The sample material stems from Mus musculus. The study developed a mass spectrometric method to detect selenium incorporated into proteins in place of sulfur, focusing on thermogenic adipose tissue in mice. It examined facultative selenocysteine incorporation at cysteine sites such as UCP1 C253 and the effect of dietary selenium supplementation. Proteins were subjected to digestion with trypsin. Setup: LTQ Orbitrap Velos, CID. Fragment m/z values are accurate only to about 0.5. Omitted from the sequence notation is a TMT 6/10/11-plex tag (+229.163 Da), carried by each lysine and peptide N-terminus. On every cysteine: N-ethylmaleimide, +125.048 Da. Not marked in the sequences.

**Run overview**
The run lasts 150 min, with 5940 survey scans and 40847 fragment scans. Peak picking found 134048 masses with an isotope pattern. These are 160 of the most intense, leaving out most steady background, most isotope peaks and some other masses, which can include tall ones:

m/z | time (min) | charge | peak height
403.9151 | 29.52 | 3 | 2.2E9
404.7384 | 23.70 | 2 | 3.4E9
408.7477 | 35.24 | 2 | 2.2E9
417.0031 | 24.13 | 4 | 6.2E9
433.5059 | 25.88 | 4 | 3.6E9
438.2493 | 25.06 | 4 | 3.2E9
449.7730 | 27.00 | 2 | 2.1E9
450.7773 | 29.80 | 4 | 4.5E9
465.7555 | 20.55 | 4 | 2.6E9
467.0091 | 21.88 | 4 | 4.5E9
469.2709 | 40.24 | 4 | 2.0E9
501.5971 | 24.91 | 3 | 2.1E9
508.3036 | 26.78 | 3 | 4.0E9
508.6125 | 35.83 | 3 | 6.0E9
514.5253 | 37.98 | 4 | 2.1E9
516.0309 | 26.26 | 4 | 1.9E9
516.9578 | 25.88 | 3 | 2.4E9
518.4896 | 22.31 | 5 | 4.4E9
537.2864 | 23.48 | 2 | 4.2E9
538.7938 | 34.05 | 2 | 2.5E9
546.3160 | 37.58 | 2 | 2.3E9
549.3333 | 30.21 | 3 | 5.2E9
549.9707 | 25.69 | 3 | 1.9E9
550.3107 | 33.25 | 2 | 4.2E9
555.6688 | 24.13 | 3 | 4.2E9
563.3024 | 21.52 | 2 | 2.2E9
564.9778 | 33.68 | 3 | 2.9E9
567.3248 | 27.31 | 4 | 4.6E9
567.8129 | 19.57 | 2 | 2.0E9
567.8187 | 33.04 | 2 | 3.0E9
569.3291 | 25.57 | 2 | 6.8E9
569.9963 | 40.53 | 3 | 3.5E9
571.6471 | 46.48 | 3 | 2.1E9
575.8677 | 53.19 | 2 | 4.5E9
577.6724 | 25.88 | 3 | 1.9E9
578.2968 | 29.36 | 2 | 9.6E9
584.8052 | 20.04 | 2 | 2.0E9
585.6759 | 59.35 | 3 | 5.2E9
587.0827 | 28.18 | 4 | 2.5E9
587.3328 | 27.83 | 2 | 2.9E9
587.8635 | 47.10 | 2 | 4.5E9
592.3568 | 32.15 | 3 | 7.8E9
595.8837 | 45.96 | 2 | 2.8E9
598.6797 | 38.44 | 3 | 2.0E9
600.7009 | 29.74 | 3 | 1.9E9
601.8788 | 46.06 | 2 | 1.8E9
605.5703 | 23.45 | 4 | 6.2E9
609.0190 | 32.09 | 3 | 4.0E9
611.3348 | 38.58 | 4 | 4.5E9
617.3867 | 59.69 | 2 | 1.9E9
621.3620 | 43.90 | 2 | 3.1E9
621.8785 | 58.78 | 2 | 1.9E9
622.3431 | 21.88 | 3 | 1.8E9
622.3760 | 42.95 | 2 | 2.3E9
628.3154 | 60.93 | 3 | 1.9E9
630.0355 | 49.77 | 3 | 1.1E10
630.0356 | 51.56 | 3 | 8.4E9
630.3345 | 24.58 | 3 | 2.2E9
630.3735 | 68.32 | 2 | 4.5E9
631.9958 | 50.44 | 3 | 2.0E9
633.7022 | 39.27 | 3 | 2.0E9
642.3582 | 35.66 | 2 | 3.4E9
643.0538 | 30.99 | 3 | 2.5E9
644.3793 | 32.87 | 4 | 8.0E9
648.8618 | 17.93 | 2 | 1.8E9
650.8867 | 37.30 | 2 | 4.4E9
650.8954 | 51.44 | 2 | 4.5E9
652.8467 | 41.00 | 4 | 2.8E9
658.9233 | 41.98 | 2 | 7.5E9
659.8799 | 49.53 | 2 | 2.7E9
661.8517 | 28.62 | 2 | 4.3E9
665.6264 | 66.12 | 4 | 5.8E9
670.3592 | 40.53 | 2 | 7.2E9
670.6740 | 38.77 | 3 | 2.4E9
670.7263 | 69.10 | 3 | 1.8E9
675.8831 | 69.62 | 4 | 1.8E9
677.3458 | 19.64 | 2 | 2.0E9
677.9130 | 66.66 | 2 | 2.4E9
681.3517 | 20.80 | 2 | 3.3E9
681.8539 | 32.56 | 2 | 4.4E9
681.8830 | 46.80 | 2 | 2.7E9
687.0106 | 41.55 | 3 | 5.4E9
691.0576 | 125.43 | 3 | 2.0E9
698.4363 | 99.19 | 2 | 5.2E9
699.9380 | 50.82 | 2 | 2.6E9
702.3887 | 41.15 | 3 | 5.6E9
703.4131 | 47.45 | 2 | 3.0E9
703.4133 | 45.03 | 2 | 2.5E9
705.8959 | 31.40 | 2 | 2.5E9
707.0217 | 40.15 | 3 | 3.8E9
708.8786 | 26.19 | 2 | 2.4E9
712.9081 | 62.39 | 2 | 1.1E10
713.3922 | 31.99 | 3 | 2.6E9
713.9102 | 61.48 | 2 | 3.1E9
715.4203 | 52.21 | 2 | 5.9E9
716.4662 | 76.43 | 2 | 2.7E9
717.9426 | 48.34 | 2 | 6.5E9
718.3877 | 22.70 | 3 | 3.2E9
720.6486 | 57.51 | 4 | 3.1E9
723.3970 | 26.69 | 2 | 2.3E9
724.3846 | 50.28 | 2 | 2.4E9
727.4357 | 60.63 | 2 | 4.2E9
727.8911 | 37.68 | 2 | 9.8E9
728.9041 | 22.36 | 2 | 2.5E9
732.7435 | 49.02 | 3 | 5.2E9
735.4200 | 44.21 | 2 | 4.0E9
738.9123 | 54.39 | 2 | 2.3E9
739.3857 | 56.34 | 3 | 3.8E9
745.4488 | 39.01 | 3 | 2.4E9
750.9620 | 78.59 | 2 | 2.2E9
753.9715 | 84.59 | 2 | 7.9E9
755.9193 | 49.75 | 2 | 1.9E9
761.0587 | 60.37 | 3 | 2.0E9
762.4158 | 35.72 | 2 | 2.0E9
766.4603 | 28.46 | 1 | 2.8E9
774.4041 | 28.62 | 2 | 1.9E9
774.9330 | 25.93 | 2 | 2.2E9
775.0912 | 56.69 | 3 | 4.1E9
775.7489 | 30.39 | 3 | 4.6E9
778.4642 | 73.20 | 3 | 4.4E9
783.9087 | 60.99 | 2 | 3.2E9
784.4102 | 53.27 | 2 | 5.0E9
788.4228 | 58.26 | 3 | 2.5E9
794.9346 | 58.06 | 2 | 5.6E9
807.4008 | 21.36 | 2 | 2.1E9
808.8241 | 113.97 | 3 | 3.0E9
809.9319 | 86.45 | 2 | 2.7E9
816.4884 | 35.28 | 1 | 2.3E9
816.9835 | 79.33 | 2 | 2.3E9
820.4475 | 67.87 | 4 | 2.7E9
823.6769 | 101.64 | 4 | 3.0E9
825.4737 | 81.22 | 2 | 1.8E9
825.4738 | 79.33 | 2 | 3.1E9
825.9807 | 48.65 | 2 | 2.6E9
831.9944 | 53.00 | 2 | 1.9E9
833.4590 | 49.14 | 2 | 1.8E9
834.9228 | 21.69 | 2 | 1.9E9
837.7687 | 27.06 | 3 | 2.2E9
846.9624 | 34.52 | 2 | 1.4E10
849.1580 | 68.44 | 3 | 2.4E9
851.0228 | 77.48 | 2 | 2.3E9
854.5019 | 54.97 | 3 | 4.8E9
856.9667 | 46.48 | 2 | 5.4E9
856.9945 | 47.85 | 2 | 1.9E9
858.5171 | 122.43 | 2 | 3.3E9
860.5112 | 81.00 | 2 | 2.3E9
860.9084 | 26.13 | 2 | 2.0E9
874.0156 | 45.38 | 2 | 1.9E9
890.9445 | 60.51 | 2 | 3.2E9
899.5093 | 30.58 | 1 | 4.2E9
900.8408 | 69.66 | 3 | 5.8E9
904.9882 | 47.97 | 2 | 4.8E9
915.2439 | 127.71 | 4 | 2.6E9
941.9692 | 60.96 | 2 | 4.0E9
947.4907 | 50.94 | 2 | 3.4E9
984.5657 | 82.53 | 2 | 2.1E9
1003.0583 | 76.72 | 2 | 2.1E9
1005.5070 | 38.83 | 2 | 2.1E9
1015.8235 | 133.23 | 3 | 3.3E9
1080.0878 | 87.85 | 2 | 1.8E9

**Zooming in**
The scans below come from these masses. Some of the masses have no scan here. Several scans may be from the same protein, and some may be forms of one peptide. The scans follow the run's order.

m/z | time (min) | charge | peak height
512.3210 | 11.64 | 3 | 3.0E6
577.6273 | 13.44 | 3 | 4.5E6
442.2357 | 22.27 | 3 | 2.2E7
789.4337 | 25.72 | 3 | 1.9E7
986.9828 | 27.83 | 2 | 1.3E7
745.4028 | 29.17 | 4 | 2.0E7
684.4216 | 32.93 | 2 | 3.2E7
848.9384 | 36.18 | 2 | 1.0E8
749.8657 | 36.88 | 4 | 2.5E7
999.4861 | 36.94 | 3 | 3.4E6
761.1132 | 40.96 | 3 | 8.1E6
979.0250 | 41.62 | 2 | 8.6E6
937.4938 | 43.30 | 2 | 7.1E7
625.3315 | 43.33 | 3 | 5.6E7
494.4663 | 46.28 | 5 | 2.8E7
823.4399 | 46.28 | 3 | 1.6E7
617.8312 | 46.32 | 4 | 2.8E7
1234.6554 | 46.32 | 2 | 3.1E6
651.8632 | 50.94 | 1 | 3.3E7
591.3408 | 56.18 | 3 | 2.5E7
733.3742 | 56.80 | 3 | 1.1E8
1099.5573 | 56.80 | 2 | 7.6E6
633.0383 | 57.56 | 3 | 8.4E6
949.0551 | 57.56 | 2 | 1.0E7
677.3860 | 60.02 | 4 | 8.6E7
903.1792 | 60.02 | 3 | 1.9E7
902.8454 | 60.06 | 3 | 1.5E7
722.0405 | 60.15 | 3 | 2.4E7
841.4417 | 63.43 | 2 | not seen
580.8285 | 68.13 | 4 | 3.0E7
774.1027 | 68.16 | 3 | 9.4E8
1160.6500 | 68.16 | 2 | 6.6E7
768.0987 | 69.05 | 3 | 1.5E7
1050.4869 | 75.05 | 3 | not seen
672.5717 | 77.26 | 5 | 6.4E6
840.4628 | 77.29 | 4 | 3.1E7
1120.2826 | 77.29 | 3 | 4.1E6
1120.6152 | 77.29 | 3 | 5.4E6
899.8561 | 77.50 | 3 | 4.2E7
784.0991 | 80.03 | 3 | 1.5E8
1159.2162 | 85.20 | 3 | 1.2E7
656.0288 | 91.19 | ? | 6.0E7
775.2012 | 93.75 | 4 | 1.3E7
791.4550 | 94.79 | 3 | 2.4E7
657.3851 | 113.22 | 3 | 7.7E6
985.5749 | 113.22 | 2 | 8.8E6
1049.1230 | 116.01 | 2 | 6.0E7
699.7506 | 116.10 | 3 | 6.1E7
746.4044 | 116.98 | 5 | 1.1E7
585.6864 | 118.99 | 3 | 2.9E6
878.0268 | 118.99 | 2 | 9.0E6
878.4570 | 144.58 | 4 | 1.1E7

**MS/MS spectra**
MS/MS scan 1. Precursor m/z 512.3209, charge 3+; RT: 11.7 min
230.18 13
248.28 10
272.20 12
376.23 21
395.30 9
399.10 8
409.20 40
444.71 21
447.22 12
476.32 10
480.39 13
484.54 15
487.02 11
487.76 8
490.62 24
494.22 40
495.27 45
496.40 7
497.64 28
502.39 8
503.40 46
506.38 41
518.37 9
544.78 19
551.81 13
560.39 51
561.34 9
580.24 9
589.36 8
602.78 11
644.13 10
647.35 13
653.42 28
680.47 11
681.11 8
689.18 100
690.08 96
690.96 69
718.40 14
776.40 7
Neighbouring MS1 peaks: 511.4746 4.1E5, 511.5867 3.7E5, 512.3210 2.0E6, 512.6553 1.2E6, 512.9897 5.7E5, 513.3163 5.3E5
Assignments: y1 at 376.23, y2 at 447.22, y3 at 518.37, y4 at 647.35, y5 at 718.40, y7(2+) at 602.78, b3(2+) at 409.20, b4(2+) at 444.71, b6(2+) at 544.78, b7(2+) at 580.24, precursor-H2O(3+) at 506.38
Best hit: TKEAEAAK 0.90
Source protein: UBX domain-containing protein 4 (Ubxn4, Q8VCH8)

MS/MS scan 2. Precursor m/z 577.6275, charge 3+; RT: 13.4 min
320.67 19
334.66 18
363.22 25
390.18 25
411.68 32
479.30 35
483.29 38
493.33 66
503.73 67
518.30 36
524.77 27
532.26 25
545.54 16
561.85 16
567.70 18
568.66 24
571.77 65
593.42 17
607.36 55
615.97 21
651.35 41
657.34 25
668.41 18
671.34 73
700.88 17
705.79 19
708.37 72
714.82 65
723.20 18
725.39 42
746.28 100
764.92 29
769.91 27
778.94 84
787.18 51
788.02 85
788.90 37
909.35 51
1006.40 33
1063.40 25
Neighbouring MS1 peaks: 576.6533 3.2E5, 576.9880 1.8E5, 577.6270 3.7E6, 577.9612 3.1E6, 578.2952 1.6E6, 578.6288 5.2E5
Assignments: y3 at 390.18, y4 at 518.30, y5 at 746.28, y6 at 909.35, y7 at 1006.40, y7(2+) at 503.73, y8 at 1063.40, y8(2+) at 532.26, y9(2+) at 567.70, b5 at 668.41, b5(2+) at 334.66, b6 at 725.39, b6(2+) at 363.22, b7(2+) at 411.68, b8(2+) at 493.33, b9(2+) at 607.36, b10(2+) at 671.34, b11(2+) at 714.82, b12(2+) at 778.94, b3-NH3 at 483.29, b5-NH3 at 651.35, b11-H2O(2+) at 705.79, b12-H2O(2+) at 769.91, precursor-H2O(3+) at 571.77
Best hit: RGGPAGPYCQSQR 0.99
Source protein: Nondiscriminating glutamyl-tRNA synthetase EARS2, mitochondrial (Ears2, Q9CXJ1)

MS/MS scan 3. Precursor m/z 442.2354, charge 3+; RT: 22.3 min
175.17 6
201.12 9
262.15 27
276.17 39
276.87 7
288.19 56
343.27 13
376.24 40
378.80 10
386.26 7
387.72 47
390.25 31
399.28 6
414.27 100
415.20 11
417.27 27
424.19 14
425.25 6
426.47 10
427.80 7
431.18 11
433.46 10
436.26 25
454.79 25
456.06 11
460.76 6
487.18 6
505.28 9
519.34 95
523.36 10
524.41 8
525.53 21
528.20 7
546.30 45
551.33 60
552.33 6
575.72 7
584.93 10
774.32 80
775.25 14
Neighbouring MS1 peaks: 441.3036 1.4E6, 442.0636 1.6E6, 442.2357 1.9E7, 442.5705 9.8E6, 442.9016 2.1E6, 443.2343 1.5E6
Assignments: y1 at 175.17, y2 at 288.19, y3 at 417.27, y4 at 546.30, y5 at 774.32, y5(2+) at 387.72, y6(2+) at 456.06, b1 at 343.27, b2 at 414.27, b3 at 551.33, b3(2+) at 276.17, b4(2+) at 390.25, b5(2+) at 454.79, b6(2+) at 519.34, b7(2+) at 575.72, y3-H2O at 399.28, y4-H2O at 528.20, y5-H2O(2+) at 378.80, a2 at 386.26, a3 at 523.36, precursor-H2O(3+) at 436.26, b2 M+1 at 415.20, b3 M+1 at 552.33, y5 M+1 at 775.25
Best hit: LAHCEELR 0.99
Source protein: Eukaryotic translation initiation factor 5B (Eif5b, Q05D44)

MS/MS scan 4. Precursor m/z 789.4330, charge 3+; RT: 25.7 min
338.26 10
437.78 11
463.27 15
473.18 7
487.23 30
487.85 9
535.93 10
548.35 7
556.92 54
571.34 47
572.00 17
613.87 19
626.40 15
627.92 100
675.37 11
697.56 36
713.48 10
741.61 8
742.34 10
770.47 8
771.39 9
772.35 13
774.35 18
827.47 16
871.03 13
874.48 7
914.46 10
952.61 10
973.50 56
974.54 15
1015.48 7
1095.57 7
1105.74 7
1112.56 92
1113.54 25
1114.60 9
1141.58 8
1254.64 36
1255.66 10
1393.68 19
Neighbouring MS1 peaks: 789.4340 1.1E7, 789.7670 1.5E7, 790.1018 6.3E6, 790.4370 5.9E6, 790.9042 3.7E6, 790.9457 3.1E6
Assignments: y2 at 463.27, y3 at 626.40, y4 at 713.48, y5 at 827.47, y6 at 914.46, y7 at 1015.48, y8 at 1112.56, y8(2+) at 556.92, y11 at 1393.68, y11(2+) at 697.56, b2 at 473.18, b4 at 675.37, b4(2+) at 338.26, b6 at 874.48, b6(2+) at 437.78, b7 at 973.50, b7(2+) at 487.23, b8(2+) at 535.93, b9 at 1141.58, b9(2+) at 571.34, b10 at 1254.64, b10(2+) at 627.92, b13(2+) at 770.47, b15(2+) at 871.03, b16(2+) at 952.61, y8-NH3 at 1095.57, b7 M+1 at 974.54, y8 M+1 at 1113.54, b10 M+1 at 1255.66
Best hit: RSSDQAVPAIPTSNSYSK 0.99
Source protein: Serine/threonine-protein kinase MARK2 (Mark2, Q05512)

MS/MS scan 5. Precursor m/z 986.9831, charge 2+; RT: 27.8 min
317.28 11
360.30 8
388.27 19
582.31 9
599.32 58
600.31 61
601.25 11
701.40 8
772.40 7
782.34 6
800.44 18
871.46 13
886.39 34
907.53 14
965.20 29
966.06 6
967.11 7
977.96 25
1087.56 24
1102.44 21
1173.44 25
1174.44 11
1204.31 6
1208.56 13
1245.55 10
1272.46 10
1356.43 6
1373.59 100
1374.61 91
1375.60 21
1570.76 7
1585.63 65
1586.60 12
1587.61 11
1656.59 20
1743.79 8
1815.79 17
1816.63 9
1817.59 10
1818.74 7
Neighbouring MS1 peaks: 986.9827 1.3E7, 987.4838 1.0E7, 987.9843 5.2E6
Assignments: y4 at 599.32, y7 at 886.39, y9 at 1102.44, y10 at 1173.44, y11 at 1272.46, y12 at 1373.59, y14 at 1585.63, y15 at 1656.59, b1 at 317.28, b2 at 388.27, b4 at 600.31, b5 at 701.40, b6 at 800.44, b7 at 871.46, b9 at 1087.56, b11 at 1245.55, b14 at 1570.76, b4-H2O at 582.31, a2 at 360.30, a6 at 772.40, precursor-H2O(2+) at 977.96, b4 M+1 at 601.25, y10 M+1 at 1174.44, y14 M+1 at 1586.60
Best hit: SAPDTVASESAEPVCR 0.99
Source protein: Ubiquitin carboxyl-terminal hydrolase 16 (Usp16, Q99LG0)

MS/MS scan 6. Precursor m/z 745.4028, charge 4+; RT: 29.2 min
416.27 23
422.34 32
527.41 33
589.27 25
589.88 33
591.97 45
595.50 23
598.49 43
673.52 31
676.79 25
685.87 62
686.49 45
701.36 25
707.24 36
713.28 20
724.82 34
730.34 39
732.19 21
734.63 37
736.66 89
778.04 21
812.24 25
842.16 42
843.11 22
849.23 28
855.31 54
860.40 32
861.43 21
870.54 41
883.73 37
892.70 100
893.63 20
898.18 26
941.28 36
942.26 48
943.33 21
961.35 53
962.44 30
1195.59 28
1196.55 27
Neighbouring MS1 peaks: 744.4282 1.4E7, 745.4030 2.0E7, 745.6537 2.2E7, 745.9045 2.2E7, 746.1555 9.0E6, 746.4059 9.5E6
Assignments: y4 at 416.27, y7 at 860.40, y8 at 961.35, y10 at 1195.59, y10(2+) at 598.49, y12(2+) at 713.28, b3(2+) at 422.34, b5(2+) at 527.41, b6(2+) at 591.97, b8(2+) at 685.87, b9(2+) at 734.63, b10(2+) at 778.04, b11(2+) at 842.16, b12(2+) at 892.70, b13(2+) at 941.28, b14(3+) at 673.52, b15(3+) at 707.24, b17(3+) at 812.24, b18(3+) at 855.31, y7 M+1 at 861.43, y8 M+1 at 962.44
Best hit: QKQPLETSPSQTPHTWEEAGLR 0.99
Source protein: rRNA methyltransferase 3, mitochondrial (Mrm3, Q5ND52)

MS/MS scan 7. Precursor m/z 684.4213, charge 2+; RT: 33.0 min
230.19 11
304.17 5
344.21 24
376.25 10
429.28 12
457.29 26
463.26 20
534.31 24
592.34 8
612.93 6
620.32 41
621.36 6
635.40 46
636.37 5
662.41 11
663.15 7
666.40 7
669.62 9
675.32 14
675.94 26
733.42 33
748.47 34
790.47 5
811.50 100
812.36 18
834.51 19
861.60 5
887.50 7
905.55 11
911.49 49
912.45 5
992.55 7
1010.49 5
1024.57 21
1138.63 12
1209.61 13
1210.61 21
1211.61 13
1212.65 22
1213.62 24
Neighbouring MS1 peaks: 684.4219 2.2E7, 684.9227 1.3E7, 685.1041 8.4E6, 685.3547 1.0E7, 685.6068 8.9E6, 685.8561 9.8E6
Assignments: y1 at 376.25, y2 at 463.26, y3 at 534.31, y4 at 635.40, y5 at 748.47, y6 at 911.49, y7 at 1024.57, b1 at 344.21, b2 at 457.29, b3 at 620.32, b4 at 733.42, b5 at 834.51, b6 at 905.55, b7 at 992.55, b6-H2O at 887.50, a2 at 429.28, a3 at 592.34, precursor-H2O(2+) at 675.32, b3 M+1 at 621.36, y4 M+1 at 636.37, y6 M+1 at 912.45
Best hit: NLYLTASK 0.99
Source protein: Ras-related protein Rab-34 (Rab34, Q64008)

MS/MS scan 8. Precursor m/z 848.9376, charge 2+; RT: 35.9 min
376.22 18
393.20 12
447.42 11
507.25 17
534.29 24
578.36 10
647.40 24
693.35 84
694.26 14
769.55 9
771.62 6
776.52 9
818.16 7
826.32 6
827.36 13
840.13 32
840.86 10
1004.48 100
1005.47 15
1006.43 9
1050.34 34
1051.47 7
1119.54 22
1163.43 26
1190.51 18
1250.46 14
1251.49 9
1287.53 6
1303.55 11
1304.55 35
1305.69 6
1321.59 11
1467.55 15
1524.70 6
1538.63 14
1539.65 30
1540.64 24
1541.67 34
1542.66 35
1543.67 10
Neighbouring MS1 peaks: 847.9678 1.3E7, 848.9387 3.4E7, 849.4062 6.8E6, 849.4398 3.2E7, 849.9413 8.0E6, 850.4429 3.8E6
Assignments: y1 at 376.22, y2 at 447.42, y3 at 534.29, y4 at 647.40, y5 at 776.52, y6 at 1004.48, y7 at 1119.54, y8 at 1190.51, y9 at 1304.55, b1 at 393.20, b2 at 507.25, b3 at 578.36, b4 at 693.35, b6 at 1050.34, b7 at 1163.43, b8 at 1250.46, b9 at 1321.59, y9-NH3 at 1287.53, b9-H2O at 1303.55, precursor-H2O(2+) at 840.13, precursor-NH3(2+) at 840.86, b4 M+1 at 694.26, y6 M+1 at 1005.47, b6 M+1 at 1051.47, b8 M+1 at 1251.49, y9 M+1 at 1305.69
Best hit: YNADCELSAK 0.99
Source protein: Metaxin (Mtx3, D3YTP3)

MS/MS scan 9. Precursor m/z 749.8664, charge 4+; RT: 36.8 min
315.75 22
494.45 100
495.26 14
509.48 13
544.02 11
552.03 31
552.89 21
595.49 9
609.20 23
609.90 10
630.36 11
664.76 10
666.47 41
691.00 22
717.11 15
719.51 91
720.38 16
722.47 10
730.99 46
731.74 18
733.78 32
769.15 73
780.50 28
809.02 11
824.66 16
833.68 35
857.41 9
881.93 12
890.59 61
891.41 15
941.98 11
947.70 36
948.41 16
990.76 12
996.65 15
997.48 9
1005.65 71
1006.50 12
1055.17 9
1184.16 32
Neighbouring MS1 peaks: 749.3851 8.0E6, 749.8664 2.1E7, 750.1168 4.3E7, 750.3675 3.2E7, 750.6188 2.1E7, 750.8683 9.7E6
Assignments: y6(2+) at 494.45, y7(2+) at 552.03, y9(2+) at 691.00, y10(2+) at 719.51, y11(2+) at 769.15, y12(2+) at 833.68, y15(2+) at 990.76, y16(2+) at 1055.17, y18(2+) at 1184.16, b3 at 630.36, b3(2+) at 315.75, b6(2+) at 509.48, b9(2+) at 666.47, b10(2+) at 730.99, b11(2+) at 780.50, b12(2+) at 809.02, b14(2+) at 948.41, b15(2+) at 1005.65, y5-NH3 at 857.41, b15-H2O(2+) at 996.65, b8(2+) or y8(2+) at 609.20, y13(2+) or b13(2+) at 890.59
Best hit: REDEEESLNEVGYDDIGGCRK 0.99
Source protein: Transitional endoplasmic reticulum ATPase (Vcp, Q01853)

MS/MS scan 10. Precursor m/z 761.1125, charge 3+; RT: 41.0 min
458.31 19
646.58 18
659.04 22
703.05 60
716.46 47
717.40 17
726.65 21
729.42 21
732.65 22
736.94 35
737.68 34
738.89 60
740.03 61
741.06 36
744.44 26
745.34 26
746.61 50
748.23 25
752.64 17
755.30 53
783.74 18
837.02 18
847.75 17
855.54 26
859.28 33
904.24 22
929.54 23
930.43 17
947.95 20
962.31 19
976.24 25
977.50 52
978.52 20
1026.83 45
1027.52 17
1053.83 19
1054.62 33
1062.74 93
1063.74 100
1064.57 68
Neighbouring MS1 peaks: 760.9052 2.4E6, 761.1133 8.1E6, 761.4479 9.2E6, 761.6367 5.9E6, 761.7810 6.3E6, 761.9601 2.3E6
Assignments: y4 at 732.65, y7 at 977.50, y13(2+) at 783.74, y14(2+) at 847.75, y15(2+) at 904.24, y16(2+) at 947.95, y17(2+) at 976.24, b5 at 716.46, precursor-H2O(3+) at 755.30, b5 M+1 at 717.40, y7 M+1 at 978.52
Best hit: TGSLQLSSTSIGTSSLKR 0.99
Source protein: Cordon-bleu protein-like 1 (Cobll1, Q3UMF0)

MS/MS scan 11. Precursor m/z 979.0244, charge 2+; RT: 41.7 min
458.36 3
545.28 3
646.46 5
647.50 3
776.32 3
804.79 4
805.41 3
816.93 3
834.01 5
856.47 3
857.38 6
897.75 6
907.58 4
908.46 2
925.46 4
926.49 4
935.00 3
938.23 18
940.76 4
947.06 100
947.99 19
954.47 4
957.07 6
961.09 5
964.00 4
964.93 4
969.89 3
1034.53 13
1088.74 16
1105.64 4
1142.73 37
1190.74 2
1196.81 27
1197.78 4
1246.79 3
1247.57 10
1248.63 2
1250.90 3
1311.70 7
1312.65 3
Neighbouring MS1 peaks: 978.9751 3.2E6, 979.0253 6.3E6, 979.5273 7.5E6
Assignments: y9 at 1311.70, b2 at 458.36, b3 at 545.28, b4 at 646.46, b8 at 1105.64, y8-H2O at 1196.81, b7-NH3 at 925.46, b8-NH3 at 1088.74, b4 M+1 at 647.50, y9 M+1 at 1312.65
Best hit: DLSTPAQYSLM(ox)EK 0.90
Source protein: Ras-related protein Rab-34 (Rab34, Q64008)

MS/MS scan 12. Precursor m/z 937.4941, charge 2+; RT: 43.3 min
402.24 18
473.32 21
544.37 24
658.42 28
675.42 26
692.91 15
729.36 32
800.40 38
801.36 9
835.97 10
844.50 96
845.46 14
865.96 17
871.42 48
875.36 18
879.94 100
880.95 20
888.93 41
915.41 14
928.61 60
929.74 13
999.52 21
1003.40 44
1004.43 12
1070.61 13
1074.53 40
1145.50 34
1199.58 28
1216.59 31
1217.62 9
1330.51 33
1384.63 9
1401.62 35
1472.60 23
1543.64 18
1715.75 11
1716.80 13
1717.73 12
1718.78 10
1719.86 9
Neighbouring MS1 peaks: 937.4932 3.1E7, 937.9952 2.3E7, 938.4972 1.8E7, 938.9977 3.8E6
Assignments: y6 at 675.42, y8 at 875.36, y10 at 1003.40, y11 at 1074.53, y12 at 1145.50, y13 at 1216.59, y14 at 1330.51, y15 at 1401.62, y16 at 1472.60, y17 at 1543.64, b2 at 402.24, b3 at 473.32, b4 at 544.37, b5 at 658.42, b6 at 729.36, b7 at 800.40, b8 at 871.42, b10 at 999.52, b11 at 1070.61, b12 at 1199.58, b14 at 1384.63, b16(2+) at 844.50, b17(2+) at 879.94, precursor-H2O(2+) at 928.61, b7 M+1 at 801.36, y10 M+1 at 1004.43, y13 M+1 at 1217.62
Best hit: TAAANAAAGAAENAFRAP 0.99
Source protein: Secretory carrier-associated membrane protein 3 (Scamp3, O35609)

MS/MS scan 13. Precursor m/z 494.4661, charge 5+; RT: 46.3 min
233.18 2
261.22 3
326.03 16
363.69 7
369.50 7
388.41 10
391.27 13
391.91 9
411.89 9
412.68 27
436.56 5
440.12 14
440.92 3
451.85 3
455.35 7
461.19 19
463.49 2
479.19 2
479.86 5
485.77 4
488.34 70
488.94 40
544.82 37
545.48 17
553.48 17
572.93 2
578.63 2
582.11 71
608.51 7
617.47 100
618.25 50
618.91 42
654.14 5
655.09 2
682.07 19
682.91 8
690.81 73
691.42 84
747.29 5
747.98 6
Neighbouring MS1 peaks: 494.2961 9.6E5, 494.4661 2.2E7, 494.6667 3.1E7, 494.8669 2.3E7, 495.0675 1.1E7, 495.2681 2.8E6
Assignments: y6(2+) at 391.27, y8(2+) at 488.34, y9(2+) at 544.82, y10(3+) at 412.68, y11(2+) at 654.14, b5(2+) at 411.89, b7(2+) at 488.94, b9(2+) at 582.11, b10(2+) at 617.47, b11(2+) at 690.81, b6(2+) or y7(2+) at 440.12, b8(2+) or b2 at 553.48, b11-H2O(2+) or y12(2+) at 682.07
Best hit: WHLGVGPEGAFLPPHQGFHR 0.99
Source protein: Arylsulfatase A (Arsa, P50428)

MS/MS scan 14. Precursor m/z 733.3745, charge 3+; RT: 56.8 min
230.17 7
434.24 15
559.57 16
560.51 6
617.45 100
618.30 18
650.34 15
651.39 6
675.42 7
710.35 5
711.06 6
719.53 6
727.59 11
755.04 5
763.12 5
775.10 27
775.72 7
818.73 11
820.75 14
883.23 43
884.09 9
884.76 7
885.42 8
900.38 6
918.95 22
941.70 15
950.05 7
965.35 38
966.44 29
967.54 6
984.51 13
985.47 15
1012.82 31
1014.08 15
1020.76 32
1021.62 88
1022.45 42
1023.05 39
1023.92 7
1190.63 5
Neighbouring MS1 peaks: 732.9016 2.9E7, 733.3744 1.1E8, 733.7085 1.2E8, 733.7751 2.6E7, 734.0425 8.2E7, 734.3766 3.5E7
Assignments: y4 at 434.24, y6 at 650.34, y8 at 965.35, y10(2+) at 719.53, y11(2+) at 755.04, y12(2+) at 820.75, y13(2+) at 884.76, y14(2+) at 941.70, b7(2+) at 617.45, b9(2+) at 775.10, b10(2+) at 818.73, b11(2+) at 883.23, b12(2+) at 918.95, b14(2+) at 1012.82, b3 or b6(2+) at 559.57, precursor-H2O(3+) at 727.59, y6 M+1 at 651.39, y8 M+1 at 966.44
Best hit: SLEMAKDWESEAMGR 0.99
Source protein: Cordon-bleu protein-like 1 (Cobll1, Q3UMF0)

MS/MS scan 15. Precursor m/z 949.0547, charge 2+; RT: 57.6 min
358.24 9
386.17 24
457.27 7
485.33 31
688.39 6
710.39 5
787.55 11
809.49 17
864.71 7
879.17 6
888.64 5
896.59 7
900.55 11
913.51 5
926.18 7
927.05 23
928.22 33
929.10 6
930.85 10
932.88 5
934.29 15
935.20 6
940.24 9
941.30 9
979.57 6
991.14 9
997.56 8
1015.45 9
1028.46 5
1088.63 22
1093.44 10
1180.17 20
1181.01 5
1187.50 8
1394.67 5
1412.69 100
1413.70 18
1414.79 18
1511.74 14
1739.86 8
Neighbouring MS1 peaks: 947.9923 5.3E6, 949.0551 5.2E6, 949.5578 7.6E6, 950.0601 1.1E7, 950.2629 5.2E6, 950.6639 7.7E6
Assignments: y4 at 688.39, y6 at 888.64, y9 at 1187.50, y12 at 1412.69, y13 at 1511.74, b1 at 386.17, b2 at 485.33, b5 at 710.39, y12-H2O at 1394.67, a2 at 457.27, a1 or y1-H2O at 358.24, precursor-H2O(2+) at 940.24, y12 M+1 at 1413.70
Best hit: RVPGAPDSSLSPQK 0.90
Source protein: S-adenosyl-L-methionine-dependent tRNA 4-demethylwyosine synthase TYW1 (Tyw1, Q8BJM7)

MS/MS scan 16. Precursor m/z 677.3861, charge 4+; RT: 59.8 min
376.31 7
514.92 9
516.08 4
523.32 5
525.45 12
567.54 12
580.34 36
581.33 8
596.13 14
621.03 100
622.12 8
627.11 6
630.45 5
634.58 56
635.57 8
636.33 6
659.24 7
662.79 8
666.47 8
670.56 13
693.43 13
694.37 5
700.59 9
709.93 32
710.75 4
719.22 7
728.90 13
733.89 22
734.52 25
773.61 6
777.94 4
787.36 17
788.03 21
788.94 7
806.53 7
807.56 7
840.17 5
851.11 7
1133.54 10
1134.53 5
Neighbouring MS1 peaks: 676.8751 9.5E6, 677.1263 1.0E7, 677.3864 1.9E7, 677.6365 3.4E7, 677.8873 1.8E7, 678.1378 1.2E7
Assignments: y1 at 376.31, y2 at 523.32, y3 at 580.34, y4 at 693.43, y5 at 806.53, y8 at 1133.54, y8(2+) at 567.54, y11(2+) at 733.89, y13(2+) at 840.17, b6(2+) at 514.92, b8(2+) at 621.03, b9(2+) at 670.56, b10(2+) at 719.22, b11(2+) at 787.36, b11(3+) at 525.45, b13(3+) at 596.13, b14(3+) at 634.58, b17(3+) at 728.90, b16(3+) or b10-H2O(2+) at 709.93, y3 M+1 at 581.33, y4 M+1 at 694.37, y8 M+1 at 1134.53
Best hit: DKGPATPDVPHPDDLIGFK 0.99
Source protein: Superkiller complex protein 2 (Skic2, Q6NZR5)

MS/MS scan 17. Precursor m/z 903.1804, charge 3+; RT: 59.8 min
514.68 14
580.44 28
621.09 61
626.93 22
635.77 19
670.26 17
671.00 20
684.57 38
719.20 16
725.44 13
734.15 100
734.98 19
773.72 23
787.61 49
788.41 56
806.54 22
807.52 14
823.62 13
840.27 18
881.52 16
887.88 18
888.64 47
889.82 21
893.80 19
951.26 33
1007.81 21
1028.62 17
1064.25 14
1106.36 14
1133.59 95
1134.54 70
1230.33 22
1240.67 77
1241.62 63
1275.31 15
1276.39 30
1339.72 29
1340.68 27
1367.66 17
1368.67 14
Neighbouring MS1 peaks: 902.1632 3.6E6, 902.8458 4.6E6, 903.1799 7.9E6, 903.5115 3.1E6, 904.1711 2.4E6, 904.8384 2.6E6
Assignments: y3 at 580.44, y5 at 806.54, y8 at 1133.59, y9(2+) at 635.77, y10 at 1367.66, y10(2+) at 684.57, y11(2+) at 734.15, y13(2+) at 840.27, b6 at 1028.62, b8 at 1240.67, b8(2+) at 621.09, b9 at 1339.72, b9(2+) at 670.26, b10(2+) at 719.20, b11(2+) at 787.61, b13(2+) at 893.80, b14(2+) at 951.26, b15(2+) at 1007.81, b16(2+) at 1064.25, y9-H2O(2+) at 626.93, y14-H2O(2+) at 881.52, y18(3+) or y5-H2O at 788.41, y5 M+1 at 807.52, y8 M+1 at 1134.54, b8 M+1 at 1241.62, b9 M+1 at 1340.68, y10 M+1 at 1368.67
Best hit: DKGPATPDVPHPDDLIGFK as its M+1 isotope 0.99
Source protein: Superkiller complex protein 2 (Skic2, Q6NZR5)

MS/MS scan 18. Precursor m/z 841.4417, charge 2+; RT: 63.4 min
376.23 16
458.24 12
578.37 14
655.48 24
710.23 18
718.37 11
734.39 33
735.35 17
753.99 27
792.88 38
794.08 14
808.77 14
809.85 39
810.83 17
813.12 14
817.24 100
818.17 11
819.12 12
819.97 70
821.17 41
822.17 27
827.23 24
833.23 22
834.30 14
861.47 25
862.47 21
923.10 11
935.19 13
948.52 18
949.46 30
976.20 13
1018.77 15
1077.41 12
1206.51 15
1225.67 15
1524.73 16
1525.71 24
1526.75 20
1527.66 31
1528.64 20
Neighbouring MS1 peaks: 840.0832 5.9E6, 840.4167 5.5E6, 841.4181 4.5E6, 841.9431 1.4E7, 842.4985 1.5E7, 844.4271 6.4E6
Assignments: y1 at 376.23, y3 at 578.37, y5 at 861.47, y6 at 948.52, y7 at 1077.41, b1 at 458.24, b3 at 734.39, y8-H2O at 1206.51, b3 M+1 at 735.35
Best hit: CFESPWTTK 0.99
Source protein: Volume-regulated anion channel subunit LRRC8D (Lrrc8d, Q8BGR2)

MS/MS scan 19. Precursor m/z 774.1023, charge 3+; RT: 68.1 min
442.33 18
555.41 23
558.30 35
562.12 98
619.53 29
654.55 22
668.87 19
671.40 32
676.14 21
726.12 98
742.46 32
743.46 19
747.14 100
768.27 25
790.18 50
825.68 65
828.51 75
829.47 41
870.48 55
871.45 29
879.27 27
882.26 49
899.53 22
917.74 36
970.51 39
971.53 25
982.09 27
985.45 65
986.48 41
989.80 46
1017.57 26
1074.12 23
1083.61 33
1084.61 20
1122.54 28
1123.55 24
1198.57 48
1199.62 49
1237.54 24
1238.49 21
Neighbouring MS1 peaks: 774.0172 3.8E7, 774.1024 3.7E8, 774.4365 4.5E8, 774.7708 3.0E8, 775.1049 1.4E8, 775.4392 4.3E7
Assignments: y5 at 558.30, y6 at 671.40, y7 at 742.46, y8 at 870.48, y9 at 985.45, y10 at 1122.54, y10(2+) at 562.12, y11 at 1237.54, y11(2+) at 619.53, y12(2+) at 676.14, y14(2+) at 747.14, y19(2+) at 989.80, b2 at 442.33, b3 at 555.41, b6 at 828.51, b7 at 899.53, b8 at 970.51, b9 at 1083.61, b10 at 1198.57, b11(2+) at 668.87, b12(2+) at 726.12, b13(2+) at 790.18, b14(2+) at 825.68, b15(2+) at 882.26, b16(2+) at 917.74, precursor-H2O(3+) at 768.27, y7 M+1 at 743.46, b6 M+1 at 829.47, y8 M+1 at 871.45, b8 M+1 at 971.53, y9 M+1 at 986.48, b9 M+1 at 1084.61, y10 M+1 at 1123.55, y11 M+1 at 1238.49
Best hit: IVITGDAALDHDQALAQAIR 0.99
Source protein: Band 4.1-like protein 2 (Epb41l2, O70318)

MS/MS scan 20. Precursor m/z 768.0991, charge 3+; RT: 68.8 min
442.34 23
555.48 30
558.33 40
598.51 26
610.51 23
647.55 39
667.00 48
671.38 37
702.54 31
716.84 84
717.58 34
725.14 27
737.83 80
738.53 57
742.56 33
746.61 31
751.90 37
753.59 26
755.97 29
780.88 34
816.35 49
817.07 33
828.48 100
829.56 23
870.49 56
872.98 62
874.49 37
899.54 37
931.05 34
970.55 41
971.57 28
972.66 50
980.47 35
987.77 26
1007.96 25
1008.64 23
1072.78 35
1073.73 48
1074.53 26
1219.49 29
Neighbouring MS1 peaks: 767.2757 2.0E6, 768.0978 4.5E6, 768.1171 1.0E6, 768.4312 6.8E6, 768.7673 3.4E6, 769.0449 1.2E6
Assignments: y5 at 558.33, y6 at 671.38, y7 at 742.56, y8 at 870.49, y11 at 1219.49, y11(2+) at 610.51, y12(2+) at 667.00, y13(2+) at 702.54, y14(2+) at 737.83, y17(2+) at 874.49, y18(2+) at 931.05, y19(2+) at 980.47, b2 at 442.34, b3 at 555.48, b6 at 828.48, b7 at 899.54, b8 at 970.55, b12(2+) at 716.84, b13(2+) at 780.88, b14(2+) at 816.35, b15(2+) at 872.98, b17(2+) at 972.66, b18(2+) at 1007.96, b6 M+1 at 829.56, b8 M+1 at 971.57
Best hit: IVITGDAALD(-h2o)HDQALAQAIR 0.45; IVITGDAALDHD(-h2o)QALAQAIR 0.45
Source protein: Band 4.1-like protein 2 (Epb41l2, O70318)

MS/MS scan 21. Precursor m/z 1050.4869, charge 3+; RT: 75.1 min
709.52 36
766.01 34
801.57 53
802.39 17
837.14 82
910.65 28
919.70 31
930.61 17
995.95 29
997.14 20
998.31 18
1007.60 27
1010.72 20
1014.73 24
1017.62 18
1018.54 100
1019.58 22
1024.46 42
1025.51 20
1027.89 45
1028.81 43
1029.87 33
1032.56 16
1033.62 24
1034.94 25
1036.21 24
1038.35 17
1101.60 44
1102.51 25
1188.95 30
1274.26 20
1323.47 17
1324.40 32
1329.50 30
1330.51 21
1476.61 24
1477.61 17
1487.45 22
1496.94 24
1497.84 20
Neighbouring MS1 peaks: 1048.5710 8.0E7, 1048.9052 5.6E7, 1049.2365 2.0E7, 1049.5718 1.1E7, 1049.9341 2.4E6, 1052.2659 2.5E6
Assignments: y10 at 1101.60, y11 at 1329.50, y12 at 1476.61, y17(2+) at 995.95, b11(2+) at 709.52, b12(2+) at 766.01, b13(2+) at 801.57, b14(2+) at 837.14, b15(2+) at 910.65, b16(2+) at 1024.46, b25(2+) at 1487.45, y10 M+1 at 1102.51, y11 M+1 at 1330.51, y12 M+1 at 1477.61
Best hit: ATDSHSDSEEELAAFCPQLDDSTVAR as its M+1 isotope 0.90
Source protein: Reticulophagy regulator 3 (Retreg3, Q9CQV4)

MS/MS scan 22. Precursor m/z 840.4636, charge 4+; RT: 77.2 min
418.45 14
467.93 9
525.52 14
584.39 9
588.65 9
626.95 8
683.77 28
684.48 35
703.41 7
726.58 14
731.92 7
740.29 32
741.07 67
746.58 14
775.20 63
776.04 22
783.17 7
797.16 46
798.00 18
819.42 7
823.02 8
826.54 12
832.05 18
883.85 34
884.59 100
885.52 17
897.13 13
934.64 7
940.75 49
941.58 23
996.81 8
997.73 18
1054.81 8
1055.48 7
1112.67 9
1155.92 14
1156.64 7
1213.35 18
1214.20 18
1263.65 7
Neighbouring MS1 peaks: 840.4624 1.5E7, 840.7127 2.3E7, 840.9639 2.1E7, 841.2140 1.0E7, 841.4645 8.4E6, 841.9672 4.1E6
Assignments: y6(2+) at 588.65, y9(2+) at 746.58, y10(2+) at 775.20, y12(2+) at 883.85, y13(2+) at 940.75, y15(2+) at 1054.81, y17(2+) at 1155.92, y18(2+) at 1213.35, b4 at 584.39, b6(2+) at 418.45, b7(2+) at 467.93, b8(2+) at 525.52, b11(2+) at 683.77, b12(2+) at 740.29, b13(2+) at 797.16, b15-H2O(2+) at 897.13, y23(3+) or y14(2+) at 996.81
Best hit: AAIVHNVDSDDLISMGSNDIDTLKK 0.99
Source protein: E3 ubiquitin-protein ligase RNF13 (Rnf13, O54965)

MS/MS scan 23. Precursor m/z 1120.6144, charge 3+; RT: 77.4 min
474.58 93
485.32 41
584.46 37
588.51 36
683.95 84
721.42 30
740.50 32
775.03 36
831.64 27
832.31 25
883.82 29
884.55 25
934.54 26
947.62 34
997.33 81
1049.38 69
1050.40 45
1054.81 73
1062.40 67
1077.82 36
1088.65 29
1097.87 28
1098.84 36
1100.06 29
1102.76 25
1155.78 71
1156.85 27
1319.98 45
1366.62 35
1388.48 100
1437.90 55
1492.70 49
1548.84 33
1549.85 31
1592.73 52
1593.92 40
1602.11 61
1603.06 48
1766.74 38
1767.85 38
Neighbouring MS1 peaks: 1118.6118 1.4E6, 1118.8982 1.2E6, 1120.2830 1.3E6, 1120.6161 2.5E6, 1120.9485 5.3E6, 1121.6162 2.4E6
Assignments: y4 at 947.62, y5 at 1062.40, y6(2+) at 588.51, y10 at 1548.84, y10(2+) at 775.03, y12 at 1766.74, y12(2+) at 883.82, y14(2+) at 997.33, y15(2+) at 1054.81, y17(2+) at 1155.78, y20(2+) at 1319.98, y21(2+) at 1388.48, y22(2+) at 1437.90, b3 at 485.32, b4 at 584.46, b5 at 721.42, b8 at 1049.38, b11 at 1366.62, b11(2+) at 683.95, b12(2+) at 740.50, b13 at 1592.73, b24(2+) at 1492.70, b7 or b16(2+) at 934.54, b8 M+1 at 1050.40, y10 M+1 at 1549.85, b13 M+1 at 1593.92, y12 M+1 at 1767.85
Best hit: AAIVHNVDSDDLISMGSNDIDTLKK as its M+1 isotope 0.98
Source protein: E3 ubiquitin-protein ligase RNF13 (Rnf13, O54965)

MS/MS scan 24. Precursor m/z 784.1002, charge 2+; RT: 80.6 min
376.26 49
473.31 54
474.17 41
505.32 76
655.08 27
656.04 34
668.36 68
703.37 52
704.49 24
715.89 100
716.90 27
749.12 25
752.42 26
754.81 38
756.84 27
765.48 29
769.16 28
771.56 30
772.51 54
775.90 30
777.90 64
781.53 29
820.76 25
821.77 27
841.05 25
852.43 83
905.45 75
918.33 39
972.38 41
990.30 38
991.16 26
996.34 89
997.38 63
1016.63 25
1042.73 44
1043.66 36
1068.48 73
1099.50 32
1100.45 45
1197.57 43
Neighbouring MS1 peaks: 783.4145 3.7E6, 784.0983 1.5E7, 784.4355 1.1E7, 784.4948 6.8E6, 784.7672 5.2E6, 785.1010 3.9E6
Assignments: no ion series assigned
Best hit: unidentified

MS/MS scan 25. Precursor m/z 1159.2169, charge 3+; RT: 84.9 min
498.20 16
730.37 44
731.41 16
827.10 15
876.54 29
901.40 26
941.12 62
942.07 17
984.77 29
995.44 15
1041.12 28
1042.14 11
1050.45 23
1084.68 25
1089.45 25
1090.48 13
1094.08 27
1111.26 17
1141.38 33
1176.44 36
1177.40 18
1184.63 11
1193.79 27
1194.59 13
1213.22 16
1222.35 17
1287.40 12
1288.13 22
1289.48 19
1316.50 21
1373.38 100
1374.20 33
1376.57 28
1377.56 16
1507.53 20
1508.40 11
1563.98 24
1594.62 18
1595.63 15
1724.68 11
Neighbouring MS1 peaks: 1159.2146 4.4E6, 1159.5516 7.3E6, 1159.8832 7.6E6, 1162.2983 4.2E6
Assignments: no ion series assigned
Best hit: unknown

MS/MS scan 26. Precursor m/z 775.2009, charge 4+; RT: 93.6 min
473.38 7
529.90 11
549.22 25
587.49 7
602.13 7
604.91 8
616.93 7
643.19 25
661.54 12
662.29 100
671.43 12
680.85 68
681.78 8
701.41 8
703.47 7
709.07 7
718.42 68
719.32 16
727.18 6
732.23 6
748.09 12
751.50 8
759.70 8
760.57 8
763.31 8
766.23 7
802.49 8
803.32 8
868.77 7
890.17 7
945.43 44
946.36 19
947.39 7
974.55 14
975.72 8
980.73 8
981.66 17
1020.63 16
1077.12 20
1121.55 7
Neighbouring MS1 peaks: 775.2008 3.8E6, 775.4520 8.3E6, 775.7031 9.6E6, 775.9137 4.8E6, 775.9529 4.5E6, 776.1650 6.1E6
Assignments: y5 at 701.41, y7 at 945.43, y7(2+) at 473.38, y8(2+) at 529.90, b12(2+) at 1020.63, b12(3+) at 680.85, b13(2+) at 1077.12, b13(3+) at 718.42, b11(3+) or y10(2+) at 643.19, y7 M+1 at 946.36
Best hit: AKEEITKVPENLLPFAVQCR 0.90
Source protein: Ubiquitin conjugation factor E4 A (Ube4a, E9Q735)

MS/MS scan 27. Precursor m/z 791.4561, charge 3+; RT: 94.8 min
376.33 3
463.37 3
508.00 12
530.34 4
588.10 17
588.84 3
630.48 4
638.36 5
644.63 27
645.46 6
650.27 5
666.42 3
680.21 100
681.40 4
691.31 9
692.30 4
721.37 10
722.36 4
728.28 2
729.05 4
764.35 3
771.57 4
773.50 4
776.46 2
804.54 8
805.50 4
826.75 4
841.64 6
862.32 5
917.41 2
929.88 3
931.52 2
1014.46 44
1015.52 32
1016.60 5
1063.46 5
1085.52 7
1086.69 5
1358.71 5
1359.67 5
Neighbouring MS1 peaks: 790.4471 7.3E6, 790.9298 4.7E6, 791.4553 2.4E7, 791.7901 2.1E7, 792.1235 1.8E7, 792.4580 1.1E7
Assignments: y1 at 376.33, y2 at 463.37, y3 at 691.31, y4 at 804.54, y5 at 917.41, y6 at 1014.46, y6(2+) at 508.00, y7 at 1085.52, y12(2+) at 826.75, b4 at 650.27, b7 at 931.52, b8(2+) at 530.34, b9(2+) at 588.10, b10(2+) at 644.63, b11 at 1358.71, b11(2+) at 680.21, b12(2+) at 728.28, b14(2+) at 841.64, b5 or y10(2+) at 721.37, y3 M+1 at 692.30, y4 M+1 at 805.50, y6 M+1 at 1015.52, y7 M+1 at 1086.69
Best hit: VSPHAPLQDLAPIICSK 0.99
Source protein: Cordon-bleu protein-like 1 (Cobll1, Q3UMF0)

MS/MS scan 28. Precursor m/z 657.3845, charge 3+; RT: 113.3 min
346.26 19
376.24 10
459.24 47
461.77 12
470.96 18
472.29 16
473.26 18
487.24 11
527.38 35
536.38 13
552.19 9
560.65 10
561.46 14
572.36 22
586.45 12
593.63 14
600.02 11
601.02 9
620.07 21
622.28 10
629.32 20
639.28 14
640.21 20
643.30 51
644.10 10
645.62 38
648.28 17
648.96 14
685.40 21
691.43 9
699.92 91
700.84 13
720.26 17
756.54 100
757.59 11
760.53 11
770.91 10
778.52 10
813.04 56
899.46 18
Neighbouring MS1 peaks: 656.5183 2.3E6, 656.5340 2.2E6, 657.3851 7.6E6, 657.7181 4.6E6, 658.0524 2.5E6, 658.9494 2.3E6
Assignments: y3 at 346.26, y4 at 459.24, y5 at 572.36, y6 at 685.40, y8 at 899.46, b9(2+) at 536.38, b11(2+) at 643.30, b12(2+) at 699.92, b14(2+) at 813.04, b8-H2O(2+) at 470.96, b9-H2O(2+) at 527.38, b13(2+) or b6 at 756.54
Best hit: ALPGMGTTIDVILINGR 0.90
Source protein: Eukaryotic translation initiation factor 5B (Eif5b, Q05D44)

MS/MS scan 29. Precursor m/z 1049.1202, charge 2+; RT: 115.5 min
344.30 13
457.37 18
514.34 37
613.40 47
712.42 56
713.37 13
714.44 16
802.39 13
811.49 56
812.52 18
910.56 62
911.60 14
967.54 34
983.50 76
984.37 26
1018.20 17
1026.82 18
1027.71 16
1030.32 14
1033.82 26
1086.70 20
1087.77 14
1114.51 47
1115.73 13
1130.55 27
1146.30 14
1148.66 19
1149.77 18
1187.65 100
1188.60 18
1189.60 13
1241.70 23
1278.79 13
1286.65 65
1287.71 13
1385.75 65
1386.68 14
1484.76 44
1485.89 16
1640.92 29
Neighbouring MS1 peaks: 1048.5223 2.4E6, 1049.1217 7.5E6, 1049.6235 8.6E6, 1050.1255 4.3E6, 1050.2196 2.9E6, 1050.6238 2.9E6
Assignments: y6 at 714.44, y9 at 983.50, y10 at 1130.55, y11 at 1187.65, y12 at 1286.65, y13 at 1385.75, y14 at 1484.76, y16 at 1640.92, b1 at 344.30, b2 at 457.37, b3 at 514.34, b4 at 613.40, b5 at 712.42, b6 at 811.49, b7 at 910.56, b8 at 967.54, b9 at 1114.51, a9 at 1086.70, b5 M+1 at 713.37, b6 M+1 at 812.52, b7 M+1 at 911.60, y9 M+1 at 984.37, y11 M+1 at 1188.60, y12 M+1 at 1287.71, y13 M+1 at 1386.68, y14 M+1 at 1485.89
Best hit: NIGVVVVGFPATPIIESR 0.99
Source protein: Serine palmitoyltransferase 2 (Sptlc2, P97363)

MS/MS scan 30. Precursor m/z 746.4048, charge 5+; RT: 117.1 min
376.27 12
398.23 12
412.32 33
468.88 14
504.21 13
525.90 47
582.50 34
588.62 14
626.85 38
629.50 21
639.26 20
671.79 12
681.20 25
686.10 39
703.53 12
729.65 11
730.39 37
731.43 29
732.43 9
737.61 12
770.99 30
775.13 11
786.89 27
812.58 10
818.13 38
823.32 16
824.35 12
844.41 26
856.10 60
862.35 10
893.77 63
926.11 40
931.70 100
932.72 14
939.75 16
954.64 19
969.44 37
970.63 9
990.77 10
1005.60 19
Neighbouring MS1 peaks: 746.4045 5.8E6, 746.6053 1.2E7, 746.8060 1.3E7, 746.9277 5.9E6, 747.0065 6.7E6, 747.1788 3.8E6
Assignments: y1 at 376.27, y2 at 504.21, y4 at 730.39, y8(2+) at 629.50, y11(2+) at 770.99, y12(2+) at 844.41, y13(2+) at 926.11, y16(3+) at 818.13, y17(3+) at 856.10, y18(3+) at 893.77, y19(3+) at 931.70, y20(3+) at 969.44, b4 at 823.32, b4(2+) at 412.32, b5(2+) at 468.88, b6(2+) at 525.90, b7(2+) at 582.50, b9(2+) at 703.53, b11(2+) at 939.75, b12(3+) at 681.20, b15(3+) at 786.89, b19(3+) at 954.64, b3 or y9(2+) at 686.10
Best hit: VCEHLNLLEKDYFGLLFQDHPEQK 0.99
Source protein: Band 4.1-like protein 2 (Epb41l2, O70318)

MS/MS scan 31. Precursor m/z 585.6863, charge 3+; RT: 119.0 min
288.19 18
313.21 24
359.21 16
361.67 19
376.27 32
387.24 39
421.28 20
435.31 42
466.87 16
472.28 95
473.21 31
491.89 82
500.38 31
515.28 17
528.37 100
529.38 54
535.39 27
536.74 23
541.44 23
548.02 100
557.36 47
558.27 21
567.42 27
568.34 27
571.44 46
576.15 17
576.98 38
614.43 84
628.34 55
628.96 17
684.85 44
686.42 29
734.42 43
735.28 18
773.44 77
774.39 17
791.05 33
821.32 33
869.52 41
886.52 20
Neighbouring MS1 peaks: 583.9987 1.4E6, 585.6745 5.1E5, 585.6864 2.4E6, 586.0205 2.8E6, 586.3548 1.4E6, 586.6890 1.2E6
Assignments: y2 at 288.19, y4 at 500.38, y5 at 571.44, y6 at 686.42, y7 at 773.44, y8 at 886.52, y11(2+) at 614.43, b3 at 528.37, b4(2+) at 313.21, b6 at 869.52, b7(2+) at 491.89, b8(2+) at 535.39, b10(2+) at 628.34, b11(2+) at 684.85, b12(2+) at 734.42, b13(2+) at 791.05, y3 or a2 at 387.24, y7 M+1 at 774.39
Best hit: GQLPPFISDALVLR 0.99
Source protein: Single-strand DNA endonuclease ASTE1 (Aste1, Q8BIR2)

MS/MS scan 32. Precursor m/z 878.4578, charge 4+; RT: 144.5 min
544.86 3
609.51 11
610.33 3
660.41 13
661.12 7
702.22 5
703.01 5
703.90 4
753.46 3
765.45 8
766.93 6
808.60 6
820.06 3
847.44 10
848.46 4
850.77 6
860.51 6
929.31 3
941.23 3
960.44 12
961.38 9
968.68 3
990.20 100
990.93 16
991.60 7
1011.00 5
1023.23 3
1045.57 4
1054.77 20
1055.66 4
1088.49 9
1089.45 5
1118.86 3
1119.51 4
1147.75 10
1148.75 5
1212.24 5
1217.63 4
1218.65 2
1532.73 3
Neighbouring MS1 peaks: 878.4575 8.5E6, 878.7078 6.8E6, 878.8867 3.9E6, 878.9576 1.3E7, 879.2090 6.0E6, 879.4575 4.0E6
Assignments: y15(2+) at 990.20, y15(3+) at 660.41, y16(2+) at 1054.77, y17(2+) at 1118.86, y18(2+) at 1147.75, y18(3+) at 765.45, y19(2+) at 1212.24, b5 at 847.44, b6 at 960.44, b7 at 1088.49, b8 at 1217.63, b8(2+) at 609.51, b11 at 1532.73, b5 M+1 at 848.46, b6 M+1 at 961.38, b7 M+1 at 1089.45, b8 M+1 at 1218.65
Best hit: LLEDFLQEGEEPDEDDAYQVLSTLKR 0.90
Source protein: Cohesin subunit SA-2 (Stag2, O35638)

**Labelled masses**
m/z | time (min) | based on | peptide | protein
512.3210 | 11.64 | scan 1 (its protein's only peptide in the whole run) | TKEAEAAK | Ubxn4 (rests on one peptide)
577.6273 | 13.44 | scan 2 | RGGPAGPYCQSQR | Ears2
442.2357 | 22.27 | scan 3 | LAHCEELR | Eif5b
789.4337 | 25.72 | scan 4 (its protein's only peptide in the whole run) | RSSDQAVPAIPTSNSYSK | Mark2 (rests on one peptide)
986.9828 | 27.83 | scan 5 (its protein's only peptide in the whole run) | SAPDTVASESAEPVCR | Usp16 (rests on one peptide)
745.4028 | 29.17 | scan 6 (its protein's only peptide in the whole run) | QKQPLETSPSQTPHTWEEAGLR | Mrm3 (rests on one peptide)
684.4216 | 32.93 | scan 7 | NLYLTASK | Rab34
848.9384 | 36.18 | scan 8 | YNADCELSAK | Mtx3
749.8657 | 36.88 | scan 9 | REDEEESLNEVGYDDIGGCRK | Vcp
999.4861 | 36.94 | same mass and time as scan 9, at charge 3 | REDEEESLNEVGYDDIGGCRK | Vcp
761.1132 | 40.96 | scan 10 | TGSLQLSSTSIGTSSLKR | Cobll1
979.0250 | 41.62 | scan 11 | DLSTPAQYSLM(ox)EK | Rab34
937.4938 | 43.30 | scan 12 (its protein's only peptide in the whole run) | TAAANAAAGAAENAFRAP | Scamp3 (rests on one peptide)
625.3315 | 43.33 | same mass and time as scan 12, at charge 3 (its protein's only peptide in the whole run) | TAAANAAAGAAENAFRAP | Scamp3 (rests on one peptide)
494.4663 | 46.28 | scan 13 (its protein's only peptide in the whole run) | WHLGVGPEGAFLPPHQGFHR | Arsa (rests on one peptide)
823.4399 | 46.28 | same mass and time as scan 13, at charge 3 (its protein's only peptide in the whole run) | WHLGVGPEGAFLPPHQGFHR | Arsa (rests on one peptide)
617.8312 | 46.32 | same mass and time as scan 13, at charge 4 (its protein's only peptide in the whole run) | WHLGVGPEGAFLPPHQGFHR | Arsa (rests on one peptide)
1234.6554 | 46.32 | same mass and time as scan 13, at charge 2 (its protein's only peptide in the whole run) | WHLGVGPEGAFLPPHQGFHR | Arsa (rests on one peptide)
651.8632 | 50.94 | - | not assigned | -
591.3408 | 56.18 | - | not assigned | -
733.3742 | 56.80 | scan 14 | SLEMAKDWESEAMGR | Cobll1
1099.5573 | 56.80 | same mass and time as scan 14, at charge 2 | SLEMAKDWESEAMGR | Cobll1
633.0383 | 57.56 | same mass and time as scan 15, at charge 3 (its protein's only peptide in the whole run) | RVPGAPDSSLSPQK | Tyw1 (rests on one peptide)
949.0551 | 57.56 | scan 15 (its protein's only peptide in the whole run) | RVPGAPDSSLSPQK | Tyw1 (rests on one peptide)
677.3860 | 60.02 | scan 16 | DKGPATPDVPHPDDLIGFK | Skic2
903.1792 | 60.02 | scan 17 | DKGPATPDVPHPDDLIGFK as its M+1 isotope | Skic2
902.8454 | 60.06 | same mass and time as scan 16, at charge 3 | DKGPATPDVPHPDDLIGFK | Skic2
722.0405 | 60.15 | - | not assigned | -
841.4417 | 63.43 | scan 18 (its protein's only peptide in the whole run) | CFESPWTTK | Lrrc8d (rests on one peptide)
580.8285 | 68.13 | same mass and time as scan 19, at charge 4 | IVITGDAALDHDQALAQAIR | Epb41l2
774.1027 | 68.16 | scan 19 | IVITGDAALDHDQALAQAIR | Epb41l2
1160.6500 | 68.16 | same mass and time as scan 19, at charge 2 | IVITGDAALDHDQALAQAIR | Epb41l2
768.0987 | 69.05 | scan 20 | IVITGDAALD(-h2o)HDQALAQAIR (site uncertain) | Epb41l2
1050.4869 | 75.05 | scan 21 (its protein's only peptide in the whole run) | ATDSHSDSEEELAAFCPQLDDSTVAR as its M+1 isotope | Retreg3 (rests on one peptide)
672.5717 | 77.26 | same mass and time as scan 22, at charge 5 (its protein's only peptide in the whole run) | AAIVHNVDSDDLISMGSNDIDTLKK | Rnf13 (rests on one peptide)
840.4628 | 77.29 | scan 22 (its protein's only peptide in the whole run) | AAIVHNVDSDDLISMGSNDIDTLKK | Rnf13 (rests on one peptide)
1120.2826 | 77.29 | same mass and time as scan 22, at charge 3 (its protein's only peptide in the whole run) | AAIVHNVDSDDLISMGSNDIDTLKK | Rnf13 (rests on one peptide)
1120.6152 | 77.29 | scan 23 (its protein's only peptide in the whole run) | AAIVHNVDSDDLISMGSNDIDTLKK as its M+1 isotope | Rnf13 (rests on one peptide)
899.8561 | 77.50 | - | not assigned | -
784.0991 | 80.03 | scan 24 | not assigned | -
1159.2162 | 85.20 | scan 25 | not assigned | -
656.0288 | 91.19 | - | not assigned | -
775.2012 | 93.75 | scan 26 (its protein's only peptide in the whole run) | AKEEITKVPENLLPFAVQCR | Ube4a (rests on one peptide)
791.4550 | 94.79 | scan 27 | VSPHAPLQDLAPIICSK | Cobll1
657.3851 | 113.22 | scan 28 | ALPGMGTTIDVILINGR | Eif5b
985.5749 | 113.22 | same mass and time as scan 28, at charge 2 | ALPGMGTTIDVILINGR | Eif5b
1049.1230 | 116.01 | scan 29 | NIGVVVVGFPATPIIESR | Sptlc2
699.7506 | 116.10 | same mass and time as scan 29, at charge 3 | NIGVVVVGFPATPIIESR | Sptlc2
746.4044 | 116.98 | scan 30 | VCEHLNLLEKDYFGLLFQDHPEQK | Epb41l2
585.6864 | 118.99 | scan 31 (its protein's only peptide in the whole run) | GQLPPFISDALVLR | Aste1 (rests on one peptide)
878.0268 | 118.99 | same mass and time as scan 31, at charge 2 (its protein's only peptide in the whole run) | GQLPPFISDALVLR | Aste1 (rests on one peptide)
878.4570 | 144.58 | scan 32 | LLEDFLQEGEEPDEDDAYQVLSTLKR | Stag2

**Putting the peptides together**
- Scans 3 and 28: 2 peptides of Eukaryotic translation initiation factor 5B (Eif5b, Q05D44). These scans cover residues 846-853 and 861-877 of its 1216 residues.
- Scans 7 and 11: 2 peptides of Ras-related protein Rab-34 (Rab34, Q64008). These scans cover residues 169-181 and 245-252 of its 259 residues.
- Scans 10, 14 and 27: 3 peptides of Cordon-bleu protein-like 1 (Cobll1, Q3UMF0). These scans cover residues 207-223, 382-399 and 824-838 of its 1273 residues.
- Scans 19, 20 and 30: 2 peptides of Band 4.1-like protein 2 (Epb41l2, O70318). These scans cover residues 240-263 and 941-960 of its 988 residues.